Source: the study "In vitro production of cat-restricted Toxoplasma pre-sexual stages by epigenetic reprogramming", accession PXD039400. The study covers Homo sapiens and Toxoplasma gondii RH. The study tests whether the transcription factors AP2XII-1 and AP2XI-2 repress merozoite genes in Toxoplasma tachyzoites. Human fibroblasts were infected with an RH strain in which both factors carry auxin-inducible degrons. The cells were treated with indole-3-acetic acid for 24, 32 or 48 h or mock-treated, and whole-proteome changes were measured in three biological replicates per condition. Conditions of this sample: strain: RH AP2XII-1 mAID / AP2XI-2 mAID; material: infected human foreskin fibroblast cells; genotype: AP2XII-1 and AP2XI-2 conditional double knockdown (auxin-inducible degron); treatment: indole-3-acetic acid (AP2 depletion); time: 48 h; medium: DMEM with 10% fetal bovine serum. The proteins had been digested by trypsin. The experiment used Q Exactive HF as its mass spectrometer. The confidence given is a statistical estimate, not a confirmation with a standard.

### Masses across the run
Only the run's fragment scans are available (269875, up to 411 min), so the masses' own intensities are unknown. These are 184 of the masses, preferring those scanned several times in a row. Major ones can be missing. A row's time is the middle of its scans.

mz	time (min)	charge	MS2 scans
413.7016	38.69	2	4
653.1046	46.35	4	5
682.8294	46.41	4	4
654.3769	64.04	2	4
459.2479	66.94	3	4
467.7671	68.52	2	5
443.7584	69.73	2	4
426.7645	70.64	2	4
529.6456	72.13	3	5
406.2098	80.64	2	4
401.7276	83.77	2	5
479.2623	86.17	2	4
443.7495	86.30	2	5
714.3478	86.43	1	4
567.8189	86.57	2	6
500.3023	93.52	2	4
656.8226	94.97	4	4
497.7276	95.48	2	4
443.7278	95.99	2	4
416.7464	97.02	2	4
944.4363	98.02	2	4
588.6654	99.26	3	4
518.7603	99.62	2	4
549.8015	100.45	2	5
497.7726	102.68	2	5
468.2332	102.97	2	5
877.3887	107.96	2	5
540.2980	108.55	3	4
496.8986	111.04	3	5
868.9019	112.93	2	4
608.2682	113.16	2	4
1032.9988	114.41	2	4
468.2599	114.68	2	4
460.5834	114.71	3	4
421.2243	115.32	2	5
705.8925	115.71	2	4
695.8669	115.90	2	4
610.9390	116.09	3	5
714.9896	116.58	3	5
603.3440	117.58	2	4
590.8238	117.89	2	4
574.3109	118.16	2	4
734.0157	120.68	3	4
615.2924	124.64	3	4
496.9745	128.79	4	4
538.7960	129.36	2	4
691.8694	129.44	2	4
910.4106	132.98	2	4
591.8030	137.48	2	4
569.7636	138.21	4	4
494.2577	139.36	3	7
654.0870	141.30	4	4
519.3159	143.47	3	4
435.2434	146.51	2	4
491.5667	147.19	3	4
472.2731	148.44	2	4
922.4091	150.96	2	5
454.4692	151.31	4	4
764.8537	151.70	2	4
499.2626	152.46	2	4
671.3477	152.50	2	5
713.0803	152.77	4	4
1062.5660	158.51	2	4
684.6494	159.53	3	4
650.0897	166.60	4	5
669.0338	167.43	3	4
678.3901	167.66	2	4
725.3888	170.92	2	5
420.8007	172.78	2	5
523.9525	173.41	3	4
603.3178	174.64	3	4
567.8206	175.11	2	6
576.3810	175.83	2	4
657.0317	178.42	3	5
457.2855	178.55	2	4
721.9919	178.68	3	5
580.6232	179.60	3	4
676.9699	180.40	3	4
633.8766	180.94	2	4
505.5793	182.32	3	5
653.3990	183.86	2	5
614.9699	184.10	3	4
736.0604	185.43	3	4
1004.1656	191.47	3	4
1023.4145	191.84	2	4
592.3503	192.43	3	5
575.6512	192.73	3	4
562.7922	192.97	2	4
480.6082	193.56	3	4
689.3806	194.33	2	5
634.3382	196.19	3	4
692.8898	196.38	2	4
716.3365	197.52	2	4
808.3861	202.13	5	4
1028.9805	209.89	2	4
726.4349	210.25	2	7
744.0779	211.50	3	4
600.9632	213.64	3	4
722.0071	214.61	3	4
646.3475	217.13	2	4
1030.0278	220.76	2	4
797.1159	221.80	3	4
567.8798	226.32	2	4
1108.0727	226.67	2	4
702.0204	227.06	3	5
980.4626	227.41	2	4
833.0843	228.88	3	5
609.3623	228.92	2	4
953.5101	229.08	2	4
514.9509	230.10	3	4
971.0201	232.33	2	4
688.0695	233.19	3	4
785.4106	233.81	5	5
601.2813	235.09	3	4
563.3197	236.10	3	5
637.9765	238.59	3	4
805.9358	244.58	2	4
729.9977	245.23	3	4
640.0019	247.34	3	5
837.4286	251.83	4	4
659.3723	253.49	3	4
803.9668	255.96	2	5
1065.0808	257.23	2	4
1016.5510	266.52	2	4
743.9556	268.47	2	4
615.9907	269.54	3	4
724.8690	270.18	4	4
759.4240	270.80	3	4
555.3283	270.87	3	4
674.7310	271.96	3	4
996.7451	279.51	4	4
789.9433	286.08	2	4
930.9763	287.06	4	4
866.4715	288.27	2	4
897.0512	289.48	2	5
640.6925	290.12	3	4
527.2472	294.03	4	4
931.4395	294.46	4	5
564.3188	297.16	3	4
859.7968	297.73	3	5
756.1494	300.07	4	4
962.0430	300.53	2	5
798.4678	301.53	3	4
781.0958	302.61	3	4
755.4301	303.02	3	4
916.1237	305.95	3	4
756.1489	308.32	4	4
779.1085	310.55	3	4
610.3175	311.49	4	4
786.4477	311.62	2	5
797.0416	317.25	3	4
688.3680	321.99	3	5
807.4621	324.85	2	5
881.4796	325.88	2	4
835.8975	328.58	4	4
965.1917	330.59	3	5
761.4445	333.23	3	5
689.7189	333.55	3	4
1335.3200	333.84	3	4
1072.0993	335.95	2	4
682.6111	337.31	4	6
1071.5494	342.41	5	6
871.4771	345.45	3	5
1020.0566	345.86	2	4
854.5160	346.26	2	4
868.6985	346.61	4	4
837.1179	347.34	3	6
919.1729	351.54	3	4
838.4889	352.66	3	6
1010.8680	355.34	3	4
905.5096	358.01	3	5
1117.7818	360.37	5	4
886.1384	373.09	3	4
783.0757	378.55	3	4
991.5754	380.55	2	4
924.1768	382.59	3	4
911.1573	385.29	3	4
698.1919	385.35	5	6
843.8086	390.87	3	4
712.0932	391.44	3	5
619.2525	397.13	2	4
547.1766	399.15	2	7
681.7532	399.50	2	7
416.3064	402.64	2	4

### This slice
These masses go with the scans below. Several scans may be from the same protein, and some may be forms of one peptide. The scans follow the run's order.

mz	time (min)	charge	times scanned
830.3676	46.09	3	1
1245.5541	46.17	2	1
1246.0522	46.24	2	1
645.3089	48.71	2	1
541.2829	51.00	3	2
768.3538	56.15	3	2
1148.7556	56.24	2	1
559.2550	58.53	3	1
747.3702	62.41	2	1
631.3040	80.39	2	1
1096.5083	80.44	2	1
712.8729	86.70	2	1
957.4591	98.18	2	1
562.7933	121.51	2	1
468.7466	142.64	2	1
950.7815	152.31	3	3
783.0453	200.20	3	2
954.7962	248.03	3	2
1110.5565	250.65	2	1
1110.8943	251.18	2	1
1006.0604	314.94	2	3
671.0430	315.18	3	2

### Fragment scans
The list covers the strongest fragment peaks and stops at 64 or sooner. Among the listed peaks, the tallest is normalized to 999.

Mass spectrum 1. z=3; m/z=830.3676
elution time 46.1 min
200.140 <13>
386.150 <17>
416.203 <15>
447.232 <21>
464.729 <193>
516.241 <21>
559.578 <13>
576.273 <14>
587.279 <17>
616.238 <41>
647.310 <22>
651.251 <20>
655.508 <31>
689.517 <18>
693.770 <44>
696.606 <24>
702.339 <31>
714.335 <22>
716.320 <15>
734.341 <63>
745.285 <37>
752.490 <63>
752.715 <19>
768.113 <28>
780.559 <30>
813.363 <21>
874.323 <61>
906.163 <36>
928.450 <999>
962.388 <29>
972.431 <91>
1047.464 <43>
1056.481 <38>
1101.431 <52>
Interpretation: QVPC[Carbamidomethyl]QTEEESGTSQPPSAEGAGSR, good
Identified fragments: 447.23 = y5, 576.27 = y6, 647.31 = y7, 734.34 = y8, 416.20 = y9(2+), 928.45 = y10, 464.73 = y10(2+), 714.34 = b6, 200.14 = a2, 386.15 = internal-PC[Carbamidomethyl]Q, 616.24 = internal-PC[Carbamidomethyl]QTE, 745.29 = internal-PC[Carbamidomethyl]QTEE

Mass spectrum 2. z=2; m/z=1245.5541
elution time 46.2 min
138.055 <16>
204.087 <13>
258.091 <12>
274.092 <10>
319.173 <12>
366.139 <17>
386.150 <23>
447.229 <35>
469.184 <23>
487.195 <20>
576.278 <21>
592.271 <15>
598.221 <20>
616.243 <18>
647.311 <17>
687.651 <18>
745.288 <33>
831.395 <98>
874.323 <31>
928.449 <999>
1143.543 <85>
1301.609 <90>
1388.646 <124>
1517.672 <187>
Interpretation: QVPC[Carbamidomethyl]QTEEESGTSQPPSAEGAGSR at M+1, good
Identified fragments: 319.17 = y3, 447.23 = y5, 576.28 = y6, 647.31 = y7, 831.40 = y9, 928.45 = y10, 1143.54 = y12, 1301.61 = y14, 1388.65 = y15, 1517.67 = y16, 258.09 = internal-PC[Carbamidomethyl], 386.15 = internal-PC[Carbamidomethyl]Q, 487.20 = internal-PC[Carbamidomethyl]QT, 616.24 = internal-PC[Carbamidomethyl]QTE, 745.29 = internal-PC[Carbamidomethyl]QTEE

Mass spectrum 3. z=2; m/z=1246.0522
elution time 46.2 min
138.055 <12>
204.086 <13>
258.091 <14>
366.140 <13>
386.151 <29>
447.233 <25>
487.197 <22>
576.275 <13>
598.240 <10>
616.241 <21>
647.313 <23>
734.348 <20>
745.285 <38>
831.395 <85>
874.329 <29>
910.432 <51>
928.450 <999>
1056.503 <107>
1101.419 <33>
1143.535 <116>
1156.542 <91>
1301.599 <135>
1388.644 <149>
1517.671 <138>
Interpretation: QVPC[Carbamidomethyl]QTEEESGTSQPPSAEGAGSR at M+2, good
Identified fragments: 447.23 = y5, 576.28 = y6, 647.31 = y7, 734.35 = y8, 831.40 = y9, 928.45 = y10, 1056.50 = y11, 1143.54 = y12, 1301.60 = y14, 1388.64 = y15, 1517.67 = y16, 910.43 = y10-H2O, 258.09 = internal-PC[Carbamidomethyl], 386.15 = internal-PC[Carbamidomethyl]Q, 487.20 = internal-PC[Carbamidomethyl]QT, 616.24 = internal-PC[Carbamidomethyl]QTE, 745.29 = internal-PC[Carbamidomethyl]QTEE

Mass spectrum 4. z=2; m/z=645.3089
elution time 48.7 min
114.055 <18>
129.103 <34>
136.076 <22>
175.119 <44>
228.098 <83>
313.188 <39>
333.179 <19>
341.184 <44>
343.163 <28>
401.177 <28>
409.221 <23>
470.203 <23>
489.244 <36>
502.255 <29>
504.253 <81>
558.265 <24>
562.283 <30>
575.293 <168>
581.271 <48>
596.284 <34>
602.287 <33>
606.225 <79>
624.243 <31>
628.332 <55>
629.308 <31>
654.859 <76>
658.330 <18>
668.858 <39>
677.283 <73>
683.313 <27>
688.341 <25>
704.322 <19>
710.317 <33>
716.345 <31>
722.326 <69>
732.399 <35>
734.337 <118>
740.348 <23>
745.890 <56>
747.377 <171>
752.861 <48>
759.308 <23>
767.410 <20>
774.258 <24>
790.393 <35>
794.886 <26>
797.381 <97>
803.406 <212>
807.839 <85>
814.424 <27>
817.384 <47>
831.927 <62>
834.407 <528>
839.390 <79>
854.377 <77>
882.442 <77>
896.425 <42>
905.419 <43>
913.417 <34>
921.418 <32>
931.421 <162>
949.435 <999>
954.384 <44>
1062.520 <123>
Interpretation: [Acetyl]-ANIDSTAANTNR, firm
Identified fragments: 175.12 = y1, 504.25 = y4, 575.29 = y5, 747.38 = y7, 834.41 = y8, 949.44 = y9, 1062.52 = y10, 114.06 = b1, 228.10 = b2, 341.18 = b3, 558.27 = y5-NH3, 629.31 = y6-NH3, 817.38 = y8-NH3, 931.42 = y9-H2O, 313.19 = a3, 343.16 = internal-NID, 401.18 = internal-ANTN

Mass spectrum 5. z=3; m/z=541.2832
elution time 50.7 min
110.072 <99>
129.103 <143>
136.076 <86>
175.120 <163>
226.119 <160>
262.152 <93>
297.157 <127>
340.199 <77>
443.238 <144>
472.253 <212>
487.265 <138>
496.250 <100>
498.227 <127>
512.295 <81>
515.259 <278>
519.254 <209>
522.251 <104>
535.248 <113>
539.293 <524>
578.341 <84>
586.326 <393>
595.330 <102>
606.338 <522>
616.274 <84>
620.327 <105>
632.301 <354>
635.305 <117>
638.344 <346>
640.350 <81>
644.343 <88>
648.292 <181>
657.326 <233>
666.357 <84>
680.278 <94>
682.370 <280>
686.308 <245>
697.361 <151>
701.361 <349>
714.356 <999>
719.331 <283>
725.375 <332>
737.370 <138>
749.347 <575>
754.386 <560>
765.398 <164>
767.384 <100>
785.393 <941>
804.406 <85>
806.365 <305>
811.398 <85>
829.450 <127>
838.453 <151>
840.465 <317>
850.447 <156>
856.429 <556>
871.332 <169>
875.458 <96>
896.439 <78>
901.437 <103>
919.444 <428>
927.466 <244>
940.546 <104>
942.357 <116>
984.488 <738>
Interpretation: RPSPPAPLSSPGTDSR, firm
Identified fragments: 175.12 = y1, 262.15 = y2, 535.25 = y5, 632.30 = y6, 719.33 = y7, 806.37 = y8, 919.44 = y9, 606.34 = b6, 901.44 = y9-H2O, 487.27 = b10-NH3(2+), 578.34 = a6

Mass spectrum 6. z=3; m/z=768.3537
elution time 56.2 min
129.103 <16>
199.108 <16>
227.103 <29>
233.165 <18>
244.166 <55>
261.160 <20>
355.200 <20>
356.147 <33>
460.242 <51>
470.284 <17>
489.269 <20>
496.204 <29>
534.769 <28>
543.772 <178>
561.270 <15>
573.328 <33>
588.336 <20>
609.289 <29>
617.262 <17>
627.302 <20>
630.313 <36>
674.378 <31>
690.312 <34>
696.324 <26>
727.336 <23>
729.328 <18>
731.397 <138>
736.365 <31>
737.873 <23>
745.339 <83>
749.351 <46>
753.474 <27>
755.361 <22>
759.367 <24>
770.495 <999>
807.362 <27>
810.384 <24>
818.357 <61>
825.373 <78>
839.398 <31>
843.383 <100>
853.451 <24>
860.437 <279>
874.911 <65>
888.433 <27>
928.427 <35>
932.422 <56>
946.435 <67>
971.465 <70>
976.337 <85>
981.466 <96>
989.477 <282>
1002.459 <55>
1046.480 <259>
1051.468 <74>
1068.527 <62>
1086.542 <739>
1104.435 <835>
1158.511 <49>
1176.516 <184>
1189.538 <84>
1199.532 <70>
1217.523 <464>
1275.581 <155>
Interpretation: KPSTTDDDEDLPEEGTISEPK, firm
Identified fragments: 244.17 = y2, 460.24 = y4, 573.33 = y5, 674.38 = y6, 731.40 = y7, 860.44 = y8, 989.48 = y9, 1086.54 = y10, 543.77 = y10(2+), 630.31 = b6, 745.34 = b7, 1104.44 = b10, 1217.52 = b11, 129.10 = y1-H2O, 355.20 = y3-H2O, 971.47 = y9-H2O, 1068.53 = y10-H2O, 534.77 = y10-H2O(2+), 199.11 = b4-NH3(2+), 727.34 = b7-H2O, 227.10 = internal-PE, 356.15 = internal-PEE, 627.30 = internal-PEEGTI

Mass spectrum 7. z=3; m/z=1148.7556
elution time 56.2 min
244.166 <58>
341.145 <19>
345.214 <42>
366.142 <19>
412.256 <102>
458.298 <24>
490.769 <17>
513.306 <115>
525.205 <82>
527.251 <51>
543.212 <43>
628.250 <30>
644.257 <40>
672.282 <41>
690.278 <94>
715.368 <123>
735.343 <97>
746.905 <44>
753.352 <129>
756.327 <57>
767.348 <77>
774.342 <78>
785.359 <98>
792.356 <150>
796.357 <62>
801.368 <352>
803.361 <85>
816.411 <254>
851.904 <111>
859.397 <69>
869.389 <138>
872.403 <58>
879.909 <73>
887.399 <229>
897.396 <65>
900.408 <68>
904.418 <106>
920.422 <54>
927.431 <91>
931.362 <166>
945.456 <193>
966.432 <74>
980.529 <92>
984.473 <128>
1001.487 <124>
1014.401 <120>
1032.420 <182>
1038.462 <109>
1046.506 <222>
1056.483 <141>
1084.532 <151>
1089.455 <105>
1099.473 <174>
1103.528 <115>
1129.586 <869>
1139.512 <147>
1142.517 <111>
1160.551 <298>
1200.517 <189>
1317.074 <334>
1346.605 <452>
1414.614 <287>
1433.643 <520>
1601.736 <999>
Interpretation: no confident match

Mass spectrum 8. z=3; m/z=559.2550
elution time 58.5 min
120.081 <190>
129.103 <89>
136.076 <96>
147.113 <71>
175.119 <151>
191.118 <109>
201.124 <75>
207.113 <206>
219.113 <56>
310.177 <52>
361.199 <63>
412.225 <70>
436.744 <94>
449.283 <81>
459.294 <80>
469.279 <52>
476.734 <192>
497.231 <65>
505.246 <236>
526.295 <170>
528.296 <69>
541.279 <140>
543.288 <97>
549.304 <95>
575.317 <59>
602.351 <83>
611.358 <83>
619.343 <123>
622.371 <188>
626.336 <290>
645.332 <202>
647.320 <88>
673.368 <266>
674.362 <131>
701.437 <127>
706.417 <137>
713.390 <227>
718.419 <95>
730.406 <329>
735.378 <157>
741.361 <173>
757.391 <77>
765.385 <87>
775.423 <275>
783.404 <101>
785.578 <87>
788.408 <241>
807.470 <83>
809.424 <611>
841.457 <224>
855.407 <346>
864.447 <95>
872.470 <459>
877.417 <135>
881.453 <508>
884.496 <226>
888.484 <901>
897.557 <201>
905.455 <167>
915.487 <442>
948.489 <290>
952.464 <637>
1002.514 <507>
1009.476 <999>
Interpretation: AFGDEFGPNDSQHVR, firm
Identified fragments: 175.12 = y1, 626.34 = y5, 741.36 = y6, 855.41 = y7, 952.46 = y8, 476.73 = y8(2+), 1009.48 = y9, 505.25 = y9(2+), 219.11 = b2, 191.12 = a2, 120.08 = imm F

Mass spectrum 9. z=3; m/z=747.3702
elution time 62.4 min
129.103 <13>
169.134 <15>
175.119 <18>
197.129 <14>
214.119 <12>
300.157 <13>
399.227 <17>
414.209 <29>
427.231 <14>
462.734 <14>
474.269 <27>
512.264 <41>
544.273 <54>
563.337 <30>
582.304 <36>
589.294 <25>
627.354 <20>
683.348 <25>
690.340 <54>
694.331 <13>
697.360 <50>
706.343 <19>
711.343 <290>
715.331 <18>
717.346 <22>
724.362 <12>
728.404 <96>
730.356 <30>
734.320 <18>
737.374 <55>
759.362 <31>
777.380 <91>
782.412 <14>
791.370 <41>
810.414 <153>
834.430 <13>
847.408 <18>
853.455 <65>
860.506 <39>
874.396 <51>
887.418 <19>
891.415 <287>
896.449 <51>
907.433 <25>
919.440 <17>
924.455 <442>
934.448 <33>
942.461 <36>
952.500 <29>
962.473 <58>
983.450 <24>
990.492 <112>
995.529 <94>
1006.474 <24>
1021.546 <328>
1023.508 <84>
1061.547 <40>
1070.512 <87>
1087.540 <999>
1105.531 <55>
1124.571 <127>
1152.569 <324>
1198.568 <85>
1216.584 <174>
Interpretation: RQEPAEVNVEPVNSTDELGR at M+1, firm
Identified fragments: 175.12 = y1, 474.27 = y4, 589.29 = y5, 690.34 = y6, 777.38 = y7, 891.42 = y8, 990.49 = y9, 1087.54 = y10, 544.27 = y10(2+), 1216.58 = y11, 414.21 = b3, 582.30 = b5, 711.34 = b6, 810.41 = b7, 924.46 = b8, 462.73 = b8(2+), 1023.51 = b9, 512.26 = b9(2+), 1152.57 = b10, 759.36 = y7-H2O, 874.40 = y8-NH3, 1070.51 = y10-NH3, 1198.57 = y11-H2O, 706.34 = y13-H2O(2+), 907.43 = b8-NH3, 683.35 = a6, 782.41 = a7, 995.53 = a9, 1124.57 = a10, 169.13 = internal-PV-CO, 197.13 = internal-PV, 214.12 = internal-VN, 300.16 = internal-AEV

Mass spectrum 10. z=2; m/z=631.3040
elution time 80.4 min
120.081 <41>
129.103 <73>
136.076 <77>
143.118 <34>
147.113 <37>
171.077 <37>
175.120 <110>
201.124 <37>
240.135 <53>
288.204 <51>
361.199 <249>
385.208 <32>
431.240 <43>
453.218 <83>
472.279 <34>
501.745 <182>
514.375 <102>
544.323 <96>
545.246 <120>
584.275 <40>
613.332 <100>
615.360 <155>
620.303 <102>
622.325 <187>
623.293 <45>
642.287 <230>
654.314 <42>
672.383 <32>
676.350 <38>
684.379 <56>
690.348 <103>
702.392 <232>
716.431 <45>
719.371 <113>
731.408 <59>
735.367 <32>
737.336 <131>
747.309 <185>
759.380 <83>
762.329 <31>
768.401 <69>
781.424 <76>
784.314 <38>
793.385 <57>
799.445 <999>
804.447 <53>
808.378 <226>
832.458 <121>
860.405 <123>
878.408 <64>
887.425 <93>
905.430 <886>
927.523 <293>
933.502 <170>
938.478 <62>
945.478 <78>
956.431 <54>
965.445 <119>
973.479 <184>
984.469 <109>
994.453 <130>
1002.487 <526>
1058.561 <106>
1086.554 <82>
Interpretation: STAPPANFDWR, firm
Identified fragments: 175.12 = y1, 361.20 = y2, 623.29 = y4, 737.34 = y5, 808.38 = y6, 905.43 = y7, 453.22 = y7(2+), 1002.49 = y8, 501.75 = y8(2+), 887.43 = y7-H2O, 984.47 = y8-H2O, 171.08 = b2-H2O, 642.29 = internal-PPANFD, 120.08 = imm F

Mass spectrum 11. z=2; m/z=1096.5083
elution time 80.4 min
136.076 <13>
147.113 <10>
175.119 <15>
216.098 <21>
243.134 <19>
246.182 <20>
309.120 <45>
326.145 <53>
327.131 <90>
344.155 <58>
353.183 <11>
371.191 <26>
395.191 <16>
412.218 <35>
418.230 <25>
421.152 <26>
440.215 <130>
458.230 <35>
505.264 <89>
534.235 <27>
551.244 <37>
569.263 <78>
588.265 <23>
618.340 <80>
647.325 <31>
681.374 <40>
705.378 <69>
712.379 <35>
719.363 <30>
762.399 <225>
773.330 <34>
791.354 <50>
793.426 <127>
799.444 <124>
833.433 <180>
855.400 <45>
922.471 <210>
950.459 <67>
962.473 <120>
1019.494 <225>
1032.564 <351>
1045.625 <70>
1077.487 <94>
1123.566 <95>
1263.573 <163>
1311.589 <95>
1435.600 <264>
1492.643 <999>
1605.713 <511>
Interpretation: QSQLELGGDDEGEAGSLSGDVK at M+1, firm
Identified fragments: 147.11 = y1, 246.18 = y2, 418.23 = y4, 505.26 = y5, 618.34 = y6, 705.38 = y7, 762.40 = y8, 833.43 = y9, 962.47 = y10, 1019.49 = y11, 1263.57 = y13, 1435.60 = y15, 1492.64 = y16, 1605.71 = y17, 216.10 = b2, 344.16 = b3, 326.15 = b3-H2O, 327.13 = b3-NH3, 440.22 = b4-NH3, 569.26 = b5-NH3, 243.13 = internal-LE, 353.18 = internal-QLE-H2O, 371.19 = internal-QLE

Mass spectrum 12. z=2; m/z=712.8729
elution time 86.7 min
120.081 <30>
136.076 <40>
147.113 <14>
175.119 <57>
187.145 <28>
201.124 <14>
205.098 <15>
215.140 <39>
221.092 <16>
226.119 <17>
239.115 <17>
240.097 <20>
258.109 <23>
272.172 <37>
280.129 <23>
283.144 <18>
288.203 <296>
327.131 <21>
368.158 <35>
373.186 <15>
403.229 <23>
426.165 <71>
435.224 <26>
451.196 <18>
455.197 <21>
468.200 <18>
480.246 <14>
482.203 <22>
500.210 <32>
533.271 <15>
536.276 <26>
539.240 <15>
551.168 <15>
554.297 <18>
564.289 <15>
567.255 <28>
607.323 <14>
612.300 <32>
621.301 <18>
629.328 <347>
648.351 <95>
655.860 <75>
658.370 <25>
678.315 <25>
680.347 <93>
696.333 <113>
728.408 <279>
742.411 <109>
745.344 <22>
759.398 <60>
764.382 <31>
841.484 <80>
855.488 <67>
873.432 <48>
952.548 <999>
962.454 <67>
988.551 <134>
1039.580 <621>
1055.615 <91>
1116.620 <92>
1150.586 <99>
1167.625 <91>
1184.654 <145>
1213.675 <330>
Interpretation: GAEQSPLLPEVER, firm
Identified fragments: 175.12 = y1, 403.23 = y3, 629.33 = y5, 742.41 = y6, 855.49 = y7, 952.55 = y8, 1039.58 = y9, 258.11 = b3, 612.30 = y5-NH3, 240.10 = b3-H2O, 368.16 = b4-H2O

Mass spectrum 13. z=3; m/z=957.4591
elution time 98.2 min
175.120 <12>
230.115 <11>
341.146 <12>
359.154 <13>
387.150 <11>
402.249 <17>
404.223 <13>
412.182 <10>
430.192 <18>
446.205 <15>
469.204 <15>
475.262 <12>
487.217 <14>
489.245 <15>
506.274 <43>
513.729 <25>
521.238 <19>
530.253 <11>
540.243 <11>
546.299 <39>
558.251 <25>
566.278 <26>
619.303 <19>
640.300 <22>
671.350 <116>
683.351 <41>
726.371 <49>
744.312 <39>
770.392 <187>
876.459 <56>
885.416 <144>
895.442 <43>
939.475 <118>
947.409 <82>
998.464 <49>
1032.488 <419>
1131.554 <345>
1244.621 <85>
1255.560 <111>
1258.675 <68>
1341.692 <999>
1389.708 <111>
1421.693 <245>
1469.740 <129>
Interpretation: TGAEAQDAQTAVEEQPIVFDSHAASAAR, firm
Identified fragments: 175.12 = y1, 404.22 = y4, 475.26 = y5, 546.30 = y6, 683.35 = y7, 770.39 = y8, 885.42 = y9, 1032.49 = y10, 1131.55 = y11, 566.28 = y11(2+), 1244.62 = y12, 1341.69 = y13, 671.35 = y13(2+), 1469.74 = y14, 230.12 = b3, 359.15 = b4, 430.19 = b5, 558.25 = b6, 744.31 = b8, 726.37 = y14-H2O(2+), 341.15 = b4-H2O, 412.18 = b5-H2O, 540.24 = b6-H2O, 1255.56 = b13-NH3, 530.25 = a6, 387.15 = internal-EEQ

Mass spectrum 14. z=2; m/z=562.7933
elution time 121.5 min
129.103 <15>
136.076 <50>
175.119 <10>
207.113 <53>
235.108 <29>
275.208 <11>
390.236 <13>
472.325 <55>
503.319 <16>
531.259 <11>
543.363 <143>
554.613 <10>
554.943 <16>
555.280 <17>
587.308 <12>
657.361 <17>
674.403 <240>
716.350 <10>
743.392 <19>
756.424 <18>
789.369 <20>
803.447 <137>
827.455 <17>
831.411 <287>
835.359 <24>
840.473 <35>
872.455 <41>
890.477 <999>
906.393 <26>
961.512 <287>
Interpretation: YASEMAALLR, firm
Identified fragments: 175.12 = y1, 472.33 = y4, 543.36 = y5, 674.40 = y6, 803.45 = y7, 890.48 = y8, 961.51 = y9, 235.11 = b2, 207.11 = a2, 136.08 = imm Y

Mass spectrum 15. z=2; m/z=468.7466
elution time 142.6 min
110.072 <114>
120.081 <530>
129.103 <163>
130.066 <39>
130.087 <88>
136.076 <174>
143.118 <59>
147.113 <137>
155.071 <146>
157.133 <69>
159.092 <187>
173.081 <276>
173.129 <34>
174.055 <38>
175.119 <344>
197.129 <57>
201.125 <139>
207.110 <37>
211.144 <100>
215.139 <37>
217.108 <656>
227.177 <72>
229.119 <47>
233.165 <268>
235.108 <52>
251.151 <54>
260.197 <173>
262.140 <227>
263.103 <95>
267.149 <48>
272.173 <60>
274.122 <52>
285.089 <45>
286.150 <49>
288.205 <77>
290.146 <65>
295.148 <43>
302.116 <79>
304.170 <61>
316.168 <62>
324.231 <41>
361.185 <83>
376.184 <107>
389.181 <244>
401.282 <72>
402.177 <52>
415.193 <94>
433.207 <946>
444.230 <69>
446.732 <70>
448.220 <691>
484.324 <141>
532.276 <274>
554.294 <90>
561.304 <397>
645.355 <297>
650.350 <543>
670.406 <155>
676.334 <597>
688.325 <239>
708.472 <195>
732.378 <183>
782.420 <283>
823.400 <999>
Interpretation: IFDIWDK, firm
Identified fragments: 147.11 = y1, 262.14 = y2, 448.22 = y3, 561.30 = y4, 676.33 = y5, 823.40 = y6, 376.18 = b3, 129.10 = y1-H2O, 130.09 = y1-NH3, 233.17 = a2, 120.08 = imm F, 159.09 = imm W

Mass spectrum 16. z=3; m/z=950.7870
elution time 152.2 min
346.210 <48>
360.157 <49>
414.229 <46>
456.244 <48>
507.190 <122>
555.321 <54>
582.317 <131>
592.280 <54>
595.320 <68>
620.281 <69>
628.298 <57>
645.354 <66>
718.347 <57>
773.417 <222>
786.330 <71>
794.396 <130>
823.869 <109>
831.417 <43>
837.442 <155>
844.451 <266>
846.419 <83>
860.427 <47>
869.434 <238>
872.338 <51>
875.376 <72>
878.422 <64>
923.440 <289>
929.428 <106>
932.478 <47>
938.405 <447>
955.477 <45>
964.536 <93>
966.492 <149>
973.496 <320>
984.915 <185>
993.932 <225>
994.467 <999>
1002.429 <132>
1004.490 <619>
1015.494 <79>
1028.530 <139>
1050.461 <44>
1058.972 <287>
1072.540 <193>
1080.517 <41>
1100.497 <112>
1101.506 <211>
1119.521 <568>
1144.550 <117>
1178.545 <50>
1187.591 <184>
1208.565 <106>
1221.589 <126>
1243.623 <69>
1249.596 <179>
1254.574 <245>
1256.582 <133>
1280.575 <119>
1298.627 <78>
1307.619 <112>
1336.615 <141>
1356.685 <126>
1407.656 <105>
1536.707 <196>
Interpretation: no reliable match

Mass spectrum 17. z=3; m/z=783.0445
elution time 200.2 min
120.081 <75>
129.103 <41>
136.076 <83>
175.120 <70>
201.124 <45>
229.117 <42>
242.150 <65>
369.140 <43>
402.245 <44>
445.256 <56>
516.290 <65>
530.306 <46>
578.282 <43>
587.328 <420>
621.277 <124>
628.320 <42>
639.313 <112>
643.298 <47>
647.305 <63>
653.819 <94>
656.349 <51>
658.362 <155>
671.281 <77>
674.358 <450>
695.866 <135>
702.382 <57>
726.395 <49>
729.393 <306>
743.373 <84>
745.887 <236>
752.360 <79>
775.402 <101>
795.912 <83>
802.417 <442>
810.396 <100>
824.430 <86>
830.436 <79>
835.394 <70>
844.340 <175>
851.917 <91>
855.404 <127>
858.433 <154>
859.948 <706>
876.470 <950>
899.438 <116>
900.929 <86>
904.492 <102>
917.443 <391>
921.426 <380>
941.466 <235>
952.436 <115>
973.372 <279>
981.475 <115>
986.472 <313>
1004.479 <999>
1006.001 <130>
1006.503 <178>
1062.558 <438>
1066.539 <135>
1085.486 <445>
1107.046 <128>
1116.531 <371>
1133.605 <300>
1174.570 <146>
Interpretation: QQEAEEEEIQASVFAAAAAAQR, firm
Identified fragments: 175.12 = y1, 445.26 = y4, 516.29 = y5, 587.33 = y6, 658.36 = y7, 729.39 = y8, 876.47 = y9, 1062.56 = y11, 1133.61 = y12, 981.48 = y19(2+), 844.34 = b7, 973.37 = b8, 369.14 = b3-NH3, 120.08 = imm F

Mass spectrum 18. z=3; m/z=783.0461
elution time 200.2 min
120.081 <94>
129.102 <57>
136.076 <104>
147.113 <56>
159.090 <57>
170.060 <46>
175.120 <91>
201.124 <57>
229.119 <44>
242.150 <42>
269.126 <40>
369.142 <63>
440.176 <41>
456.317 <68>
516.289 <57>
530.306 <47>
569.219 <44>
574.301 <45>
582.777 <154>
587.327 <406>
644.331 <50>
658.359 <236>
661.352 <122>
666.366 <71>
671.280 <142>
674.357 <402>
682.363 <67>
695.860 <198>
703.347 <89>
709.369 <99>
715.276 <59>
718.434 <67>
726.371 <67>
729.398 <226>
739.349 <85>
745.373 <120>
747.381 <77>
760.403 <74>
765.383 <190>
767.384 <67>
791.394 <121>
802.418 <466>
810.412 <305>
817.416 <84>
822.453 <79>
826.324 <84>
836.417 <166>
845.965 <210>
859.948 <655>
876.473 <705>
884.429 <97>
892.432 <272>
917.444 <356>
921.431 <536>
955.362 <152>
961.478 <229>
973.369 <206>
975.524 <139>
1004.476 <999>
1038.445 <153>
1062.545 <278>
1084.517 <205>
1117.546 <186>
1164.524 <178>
Same precursor as scan 17 and at about the same time. Recurring here: that scan's b8, y1, y5, y6, y7, y8 and y9.
Interpretation: QQEAEEEEIQASVFAAAAAAQR, good
Identified fragments: 175.12 = y1, 516.29 = y5, 587.33 = y6, 658.36 = y7, 729.40 = y8, 876.47 = y9, 975.52 = y10, 715.28 = b6, 973.37 = b8, 369.14 = b3-NH3, 440.18 = b4-NH3, 569.22 = b5-NH3, 826.32 = b7-H2O, 955.36 = b8-H2O, 120.08 = imm F

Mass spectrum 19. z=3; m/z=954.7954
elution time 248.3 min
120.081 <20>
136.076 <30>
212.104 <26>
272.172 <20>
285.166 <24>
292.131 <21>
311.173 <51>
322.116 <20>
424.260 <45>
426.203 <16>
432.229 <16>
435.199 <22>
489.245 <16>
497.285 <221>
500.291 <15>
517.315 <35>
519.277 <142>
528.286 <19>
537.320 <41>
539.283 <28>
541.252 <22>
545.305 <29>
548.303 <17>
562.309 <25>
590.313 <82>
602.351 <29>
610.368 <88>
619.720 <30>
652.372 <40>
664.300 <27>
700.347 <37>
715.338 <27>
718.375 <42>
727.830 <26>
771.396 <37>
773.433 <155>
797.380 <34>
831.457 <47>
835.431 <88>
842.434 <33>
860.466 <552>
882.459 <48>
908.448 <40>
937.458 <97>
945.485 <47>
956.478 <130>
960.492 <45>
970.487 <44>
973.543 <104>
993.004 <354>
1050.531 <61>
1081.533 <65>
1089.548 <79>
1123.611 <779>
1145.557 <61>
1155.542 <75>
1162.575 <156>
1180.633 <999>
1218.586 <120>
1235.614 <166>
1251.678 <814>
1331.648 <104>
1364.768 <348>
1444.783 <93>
Interpretation: AYYQSLAQAKEEEDDFLSYLPQPR at M+1, good
Identified fragments: 272.17 = y2, 497.29 = y4, 610.37 = y5, 773.43 = y6, 860.47 = y7, 973.54 = y8, 797.38 = b7, 1235.61 = b11-H2O, 120.08 = imm F, 136.08 = imm Y

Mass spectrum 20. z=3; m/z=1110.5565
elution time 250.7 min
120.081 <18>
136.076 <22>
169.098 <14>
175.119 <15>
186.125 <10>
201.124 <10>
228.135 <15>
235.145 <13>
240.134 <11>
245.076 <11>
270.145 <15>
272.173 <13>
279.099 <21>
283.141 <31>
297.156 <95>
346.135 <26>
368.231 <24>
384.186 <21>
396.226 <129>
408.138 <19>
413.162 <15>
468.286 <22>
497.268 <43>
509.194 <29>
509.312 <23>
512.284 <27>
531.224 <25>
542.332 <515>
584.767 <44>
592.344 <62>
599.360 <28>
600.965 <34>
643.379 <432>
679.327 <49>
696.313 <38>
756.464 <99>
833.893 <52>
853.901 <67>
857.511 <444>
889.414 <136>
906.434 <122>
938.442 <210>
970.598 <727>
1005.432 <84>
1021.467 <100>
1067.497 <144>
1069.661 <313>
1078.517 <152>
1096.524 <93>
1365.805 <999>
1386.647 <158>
Interpretation: VYSNNTNLDFSTVYDETPAQVITLTPGQLK at M+1, good
Identified fragments: 542.33 = y5, 643.38 = y6, 756.46 = y7, 857.51 = y8, 970.60 = y9, 1069.66 = y10, 599.36 = y11(2+), 1365.81 = y13, 906.43 = b8, 1021.47 = b9, 889.41 = b8-NH3, 235.15 = a2, 169.10 = internal-PA, 201.12 = internal-TV, 228.14 = internal-NL, 245.08 = internal-DE, 270.15 = internal-TPA, 279.10 = internal-YD, 283.14 = internal-PGQ, 297.16 = internal-PAQ, 384.19 = internal-TPGQ, 396.23 = internal-PAQV, 408.14 = internal-YDE, 509.31 = internal-PAQVI, 120.08 = imm F, 136.08 = imm Y

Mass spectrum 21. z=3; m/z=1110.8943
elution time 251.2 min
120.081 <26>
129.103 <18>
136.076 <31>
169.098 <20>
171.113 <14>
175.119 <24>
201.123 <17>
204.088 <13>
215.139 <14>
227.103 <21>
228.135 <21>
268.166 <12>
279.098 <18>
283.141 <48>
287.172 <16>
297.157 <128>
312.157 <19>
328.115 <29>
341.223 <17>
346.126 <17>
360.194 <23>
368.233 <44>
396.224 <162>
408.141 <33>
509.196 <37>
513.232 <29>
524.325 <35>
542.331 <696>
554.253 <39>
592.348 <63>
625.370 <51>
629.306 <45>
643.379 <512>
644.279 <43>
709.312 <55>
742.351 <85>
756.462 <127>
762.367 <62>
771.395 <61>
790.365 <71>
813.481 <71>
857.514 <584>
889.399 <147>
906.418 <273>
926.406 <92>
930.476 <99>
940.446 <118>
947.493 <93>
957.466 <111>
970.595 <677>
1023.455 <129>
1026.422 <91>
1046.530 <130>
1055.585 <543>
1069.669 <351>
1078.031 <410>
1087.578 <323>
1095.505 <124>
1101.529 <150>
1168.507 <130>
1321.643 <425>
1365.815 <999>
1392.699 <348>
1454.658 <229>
Interpretation: VYSNNTNLDFSTVYDETPAQVITLTPGQLK at M+2, good
Identified fragments: 542.33 = y5, 643.38 = y6, 756.46 = y7, 857.51 = y8, 970.60 = y9, 1069.67 = y10, 1365.82 = y13, 129.10 = y1-H2O, 625.37 = y6-H2O, 889.40 = b8-NH3, 169.10 = internal-PA, 201.12 = internal-TV, 215.14 = internal-IT, 228.14 = internal-NL, 279.10 = internal-YD, 283.14 = internal-PGQ, 297.16 = internal-PAQ, 328.12 = internal-DET-H2O, 346.13 = internal-DET, 396.22 = internal-PAQV, 408.14 = internal-YDE, 120.08 = imm F, 136.08 = imm Y

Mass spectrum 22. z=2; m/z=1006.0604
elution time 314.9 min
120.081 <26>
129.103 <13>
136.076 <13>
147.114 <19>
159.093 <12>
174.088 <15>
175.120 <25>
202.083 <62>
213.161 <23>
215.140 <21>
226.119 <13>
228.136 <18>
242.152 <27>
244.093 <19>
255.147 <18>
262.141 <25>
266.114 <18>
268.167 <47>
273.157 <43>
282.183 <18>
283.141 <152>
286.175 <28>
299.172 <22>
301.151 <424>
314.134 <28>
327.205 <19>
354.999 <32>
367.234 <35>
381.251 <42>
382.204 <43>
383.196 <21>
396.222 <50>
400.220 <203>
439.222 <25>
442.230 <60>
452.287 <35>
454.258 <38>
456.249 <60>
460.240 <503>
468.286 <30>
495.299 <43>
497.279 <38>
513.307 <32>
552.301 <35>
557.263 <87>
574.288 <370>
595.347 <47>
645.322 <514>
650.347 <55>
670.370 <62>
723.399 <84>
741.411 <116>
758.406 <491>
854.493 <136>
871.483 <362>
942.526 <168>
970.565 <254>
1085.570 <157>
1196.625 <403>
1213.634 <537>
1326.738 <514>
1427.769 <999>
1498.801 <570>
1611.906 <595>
Interpretation: NSVVLATLQDVLLANPTDK, firm
Identified fragments: 147.11 = y1, 262.14 = y2, 460.24 = y4, 574.29 = y5, 645.32 = y6, 758.41 = y7, 871.48 = y8, 970.57 = y9, 1085.57 = y10, 1213.63 = y11, 1326.74 = y12, 1427.77 = y13, 1498.80 = y14, 1611.91 = y15, 202.08 = b2, 301.15 = b3, 400.22 = b4, 513.31 = b5, 129.10 = y1-H2O, 442.23 = y4-H2O, 557.26 = y5-NH3, 1196.63 = y11-NH3, 283.14 = b3-H2O, 382.20 = b4-H2O, 383.20 = b4-NH3, 495.30 = b5-H2O, 174.09 = a2, 273.16 = a3, 213.16 = internal-VL, 215.14 = internal-TL, 242.15 = internal-LQ, 244.09 = internal-QD, 268.17 = internal-SVV-H2O, 286.18 = internal-SVV, 299.17 = internal-LAN, 314.13 = internal-PTD, 456.25 = internal-LQDV

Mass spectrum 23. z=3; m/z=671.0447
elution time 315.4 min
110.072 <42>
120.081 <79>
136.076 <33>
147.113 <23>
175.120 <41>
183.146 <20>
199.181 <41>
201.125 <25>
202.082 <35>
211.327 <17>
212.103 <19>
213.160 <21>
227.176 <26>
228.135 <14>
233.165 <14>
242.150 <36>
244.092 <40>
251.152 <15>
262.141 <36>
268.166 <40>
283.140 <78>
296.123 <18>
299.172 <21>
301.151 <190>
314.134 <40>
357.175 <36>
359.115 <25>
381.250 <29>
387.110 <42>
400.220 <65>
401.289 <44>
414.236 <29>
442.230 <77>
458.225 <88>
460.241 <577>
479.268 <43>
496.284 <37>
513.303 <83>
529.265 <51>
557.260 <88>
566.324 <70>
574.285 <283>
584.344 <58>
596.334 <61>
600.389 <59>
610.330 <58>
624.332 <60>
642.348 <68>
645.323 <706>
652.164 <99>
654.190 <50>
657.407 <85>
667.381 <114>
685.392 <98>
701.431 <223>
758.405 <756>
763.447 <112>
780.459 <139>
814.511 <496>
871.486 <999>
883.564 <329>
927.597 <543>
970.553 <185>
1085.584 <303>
Same neutral mass as scan 22, at another charge and at about the same time. Recurring here: scan 22's y2, y4, y5, y6, y7, y8, y9 and y10.
Interpretation: NSVVLATLQDVLLANPTDK, firm
Identified fragments: 147.11 = y1, 262.14 = y2, 460.24 = y4, 574.29 = y5, 645.32 = y6, 758.41 = y7, 871.49 = y8, 970.55 = y9, 1085.58 = y10, 202.08 = b2, 301.15 = b3, 400.22 = b4, 513.30 = b5, 584.34 = b6, 685.39 = b7, 442.23 = y4-H2O, 557.26 = y5-NH3, 283.14 = b3-H2O, 667.38 = b7-H2O, 780.46 = b8-H2O, 199.18 = internal-LL-CO, 212.10 = internal-NP, 213.16 = internal-VL, 227.18 = internal-LL, 242.15 = internal-LQ, 244.09 = internal-QD, 296.12 = internal-PTD-H2O, 299.17 = internal-LAN, 314.13 = internal-PTD, 357.18 = internal-LQD, 414.24 = internal-ATLQ, 458.23 = internal-TLQD

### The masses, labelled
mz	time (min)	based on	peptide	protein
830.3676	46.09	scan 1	QVPC[Carbamidomethyl]QTEEESGTSQPPSAEGAGSR	PITH domain-containing protein (A0A7J6K9V5)
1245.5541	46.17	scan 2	QVPC[Carbamidomethyl]QTEEESGTSQPPSAEGAGSR at M+1	PITH domain-containing protein (A0A7J6K9V5)
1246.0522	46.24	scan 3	QVPC[Carbamidomethyl]QTEEESGTSQPPSAEGAGSR at M+2	PITH domain-containing protein (A0A7J6K9V5)
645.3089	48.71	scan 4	[Acetyl]-ANIDSTAANTNR	PITH domain-containing protein (A0A7J6K9V5)
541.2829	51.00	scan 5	RPSPPAPLSSPGTDSR	polynucleotide adenylyltransferase (B9Q7Y5)
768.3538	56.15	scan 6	KPSTTDDDEDLPEEGTISEPK	PITH domain-containing protein (A0A7J6K9V5)
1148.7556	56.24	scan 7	unknown	-
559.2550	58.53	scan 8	AFGDEFGPNDSQHVR	Cation channel family transporter (B9PWQ2)
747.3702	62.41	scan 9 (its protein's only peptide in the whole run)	RQEPAEVNVEPVNSTDELGR at M+1	Putative zinc finger protein (B9Q3J6) (rests on one peptide)
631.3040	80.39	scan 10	STAPPANFDWR	PITH domain-containing protein (A0A7J6K9V5)
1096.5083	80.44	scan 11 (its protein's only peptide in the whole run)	QSQLELGGDDEGEAGSLSGDVK at M+1	Putative zinc finger protein (B9Q3J6) (rests on one peptide)
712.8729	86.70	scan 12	GAEQSPLLPEVER	Cation channel family transporter (B9PWQ2)
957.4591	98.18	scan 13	TGAEAQDAQTAVEEQPIVFDSHAASAAR	Cation channel family transporter (B9PWQ2)
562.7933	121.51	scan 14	YASEMAALLR	ATP synthase epsilon chain, putative (A0A125YU41)
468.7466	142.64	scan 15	IFDIWDK	polynucleotide adenylyltransferase (B9Q7Y5)
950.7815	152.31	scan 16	unknown	-
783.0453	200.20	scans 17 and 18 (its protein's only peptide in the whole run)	QQEAEEEEIQASVFAAAAAAQR	Putative zinc finger protein (B9Q3J6) (rests on one peptide)
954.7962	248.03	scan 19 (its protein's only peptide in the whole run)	AYYQSLAQAKEEEDDFLSYLPQPR at M+1	Putative zinc finger protein (B9Q3J6) (rests on one peptide)
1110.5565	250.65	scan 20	VYSNNTNLDFSTVYDETPAQVITLTPGQLK at M+1	PITH domain-containing protein (A0A7J6K9V5)
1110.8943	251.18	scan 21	VYSNNTNLDFSTVYDETPAQVITLTPGQLK at M+2	PITH domain-containing protein (A0A7J6K9V5)
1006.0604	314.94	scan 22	NSVVLATLQDVLLANPTDK	PITH domain-containing protein (A0A7J6K9V5)
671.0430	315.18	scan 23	NSVVLATLQDVLLANPTDK	PITH domain-containing protein (A0A7J6K9V5)

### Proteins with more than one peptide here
- Scans 1, 2, 3, 4, 6, 10, 20, 21, 22 and 23: 6 peptides of PITH domain-containing protein (TGRH88_030650, A0A7J6K9V5, Toxoplasma gondii). These scans cover residues 2-13, 58-81, 133-151, 180-211 and 215-244 of its 293 residues.
- Scans 5 and 15: 2 peptides of polynucleotide adenylyltransferase (BN1205_067060, B9Q7Y5, Toxoplasma gondii). These scans cover residues 29-44 and 527-533 of its 778 residues.
- Scans 8, 12 and 13: 3 peptides of Cation channel family transporter (BN1205_056900, B9PWQ2, Toxoplasma gondii). These scans cover residues 26-38 and 184-226 of its 230 residues.
- Scans 9, 11, 17, 18 and 19: 4 peptides of Putative zinc finger protein (BN1205_036430, B9Q3J6, Toxoplasma gondii). These scans cover residues 168-189, 270-289, 295-318 and 415-436 of its 551 residues.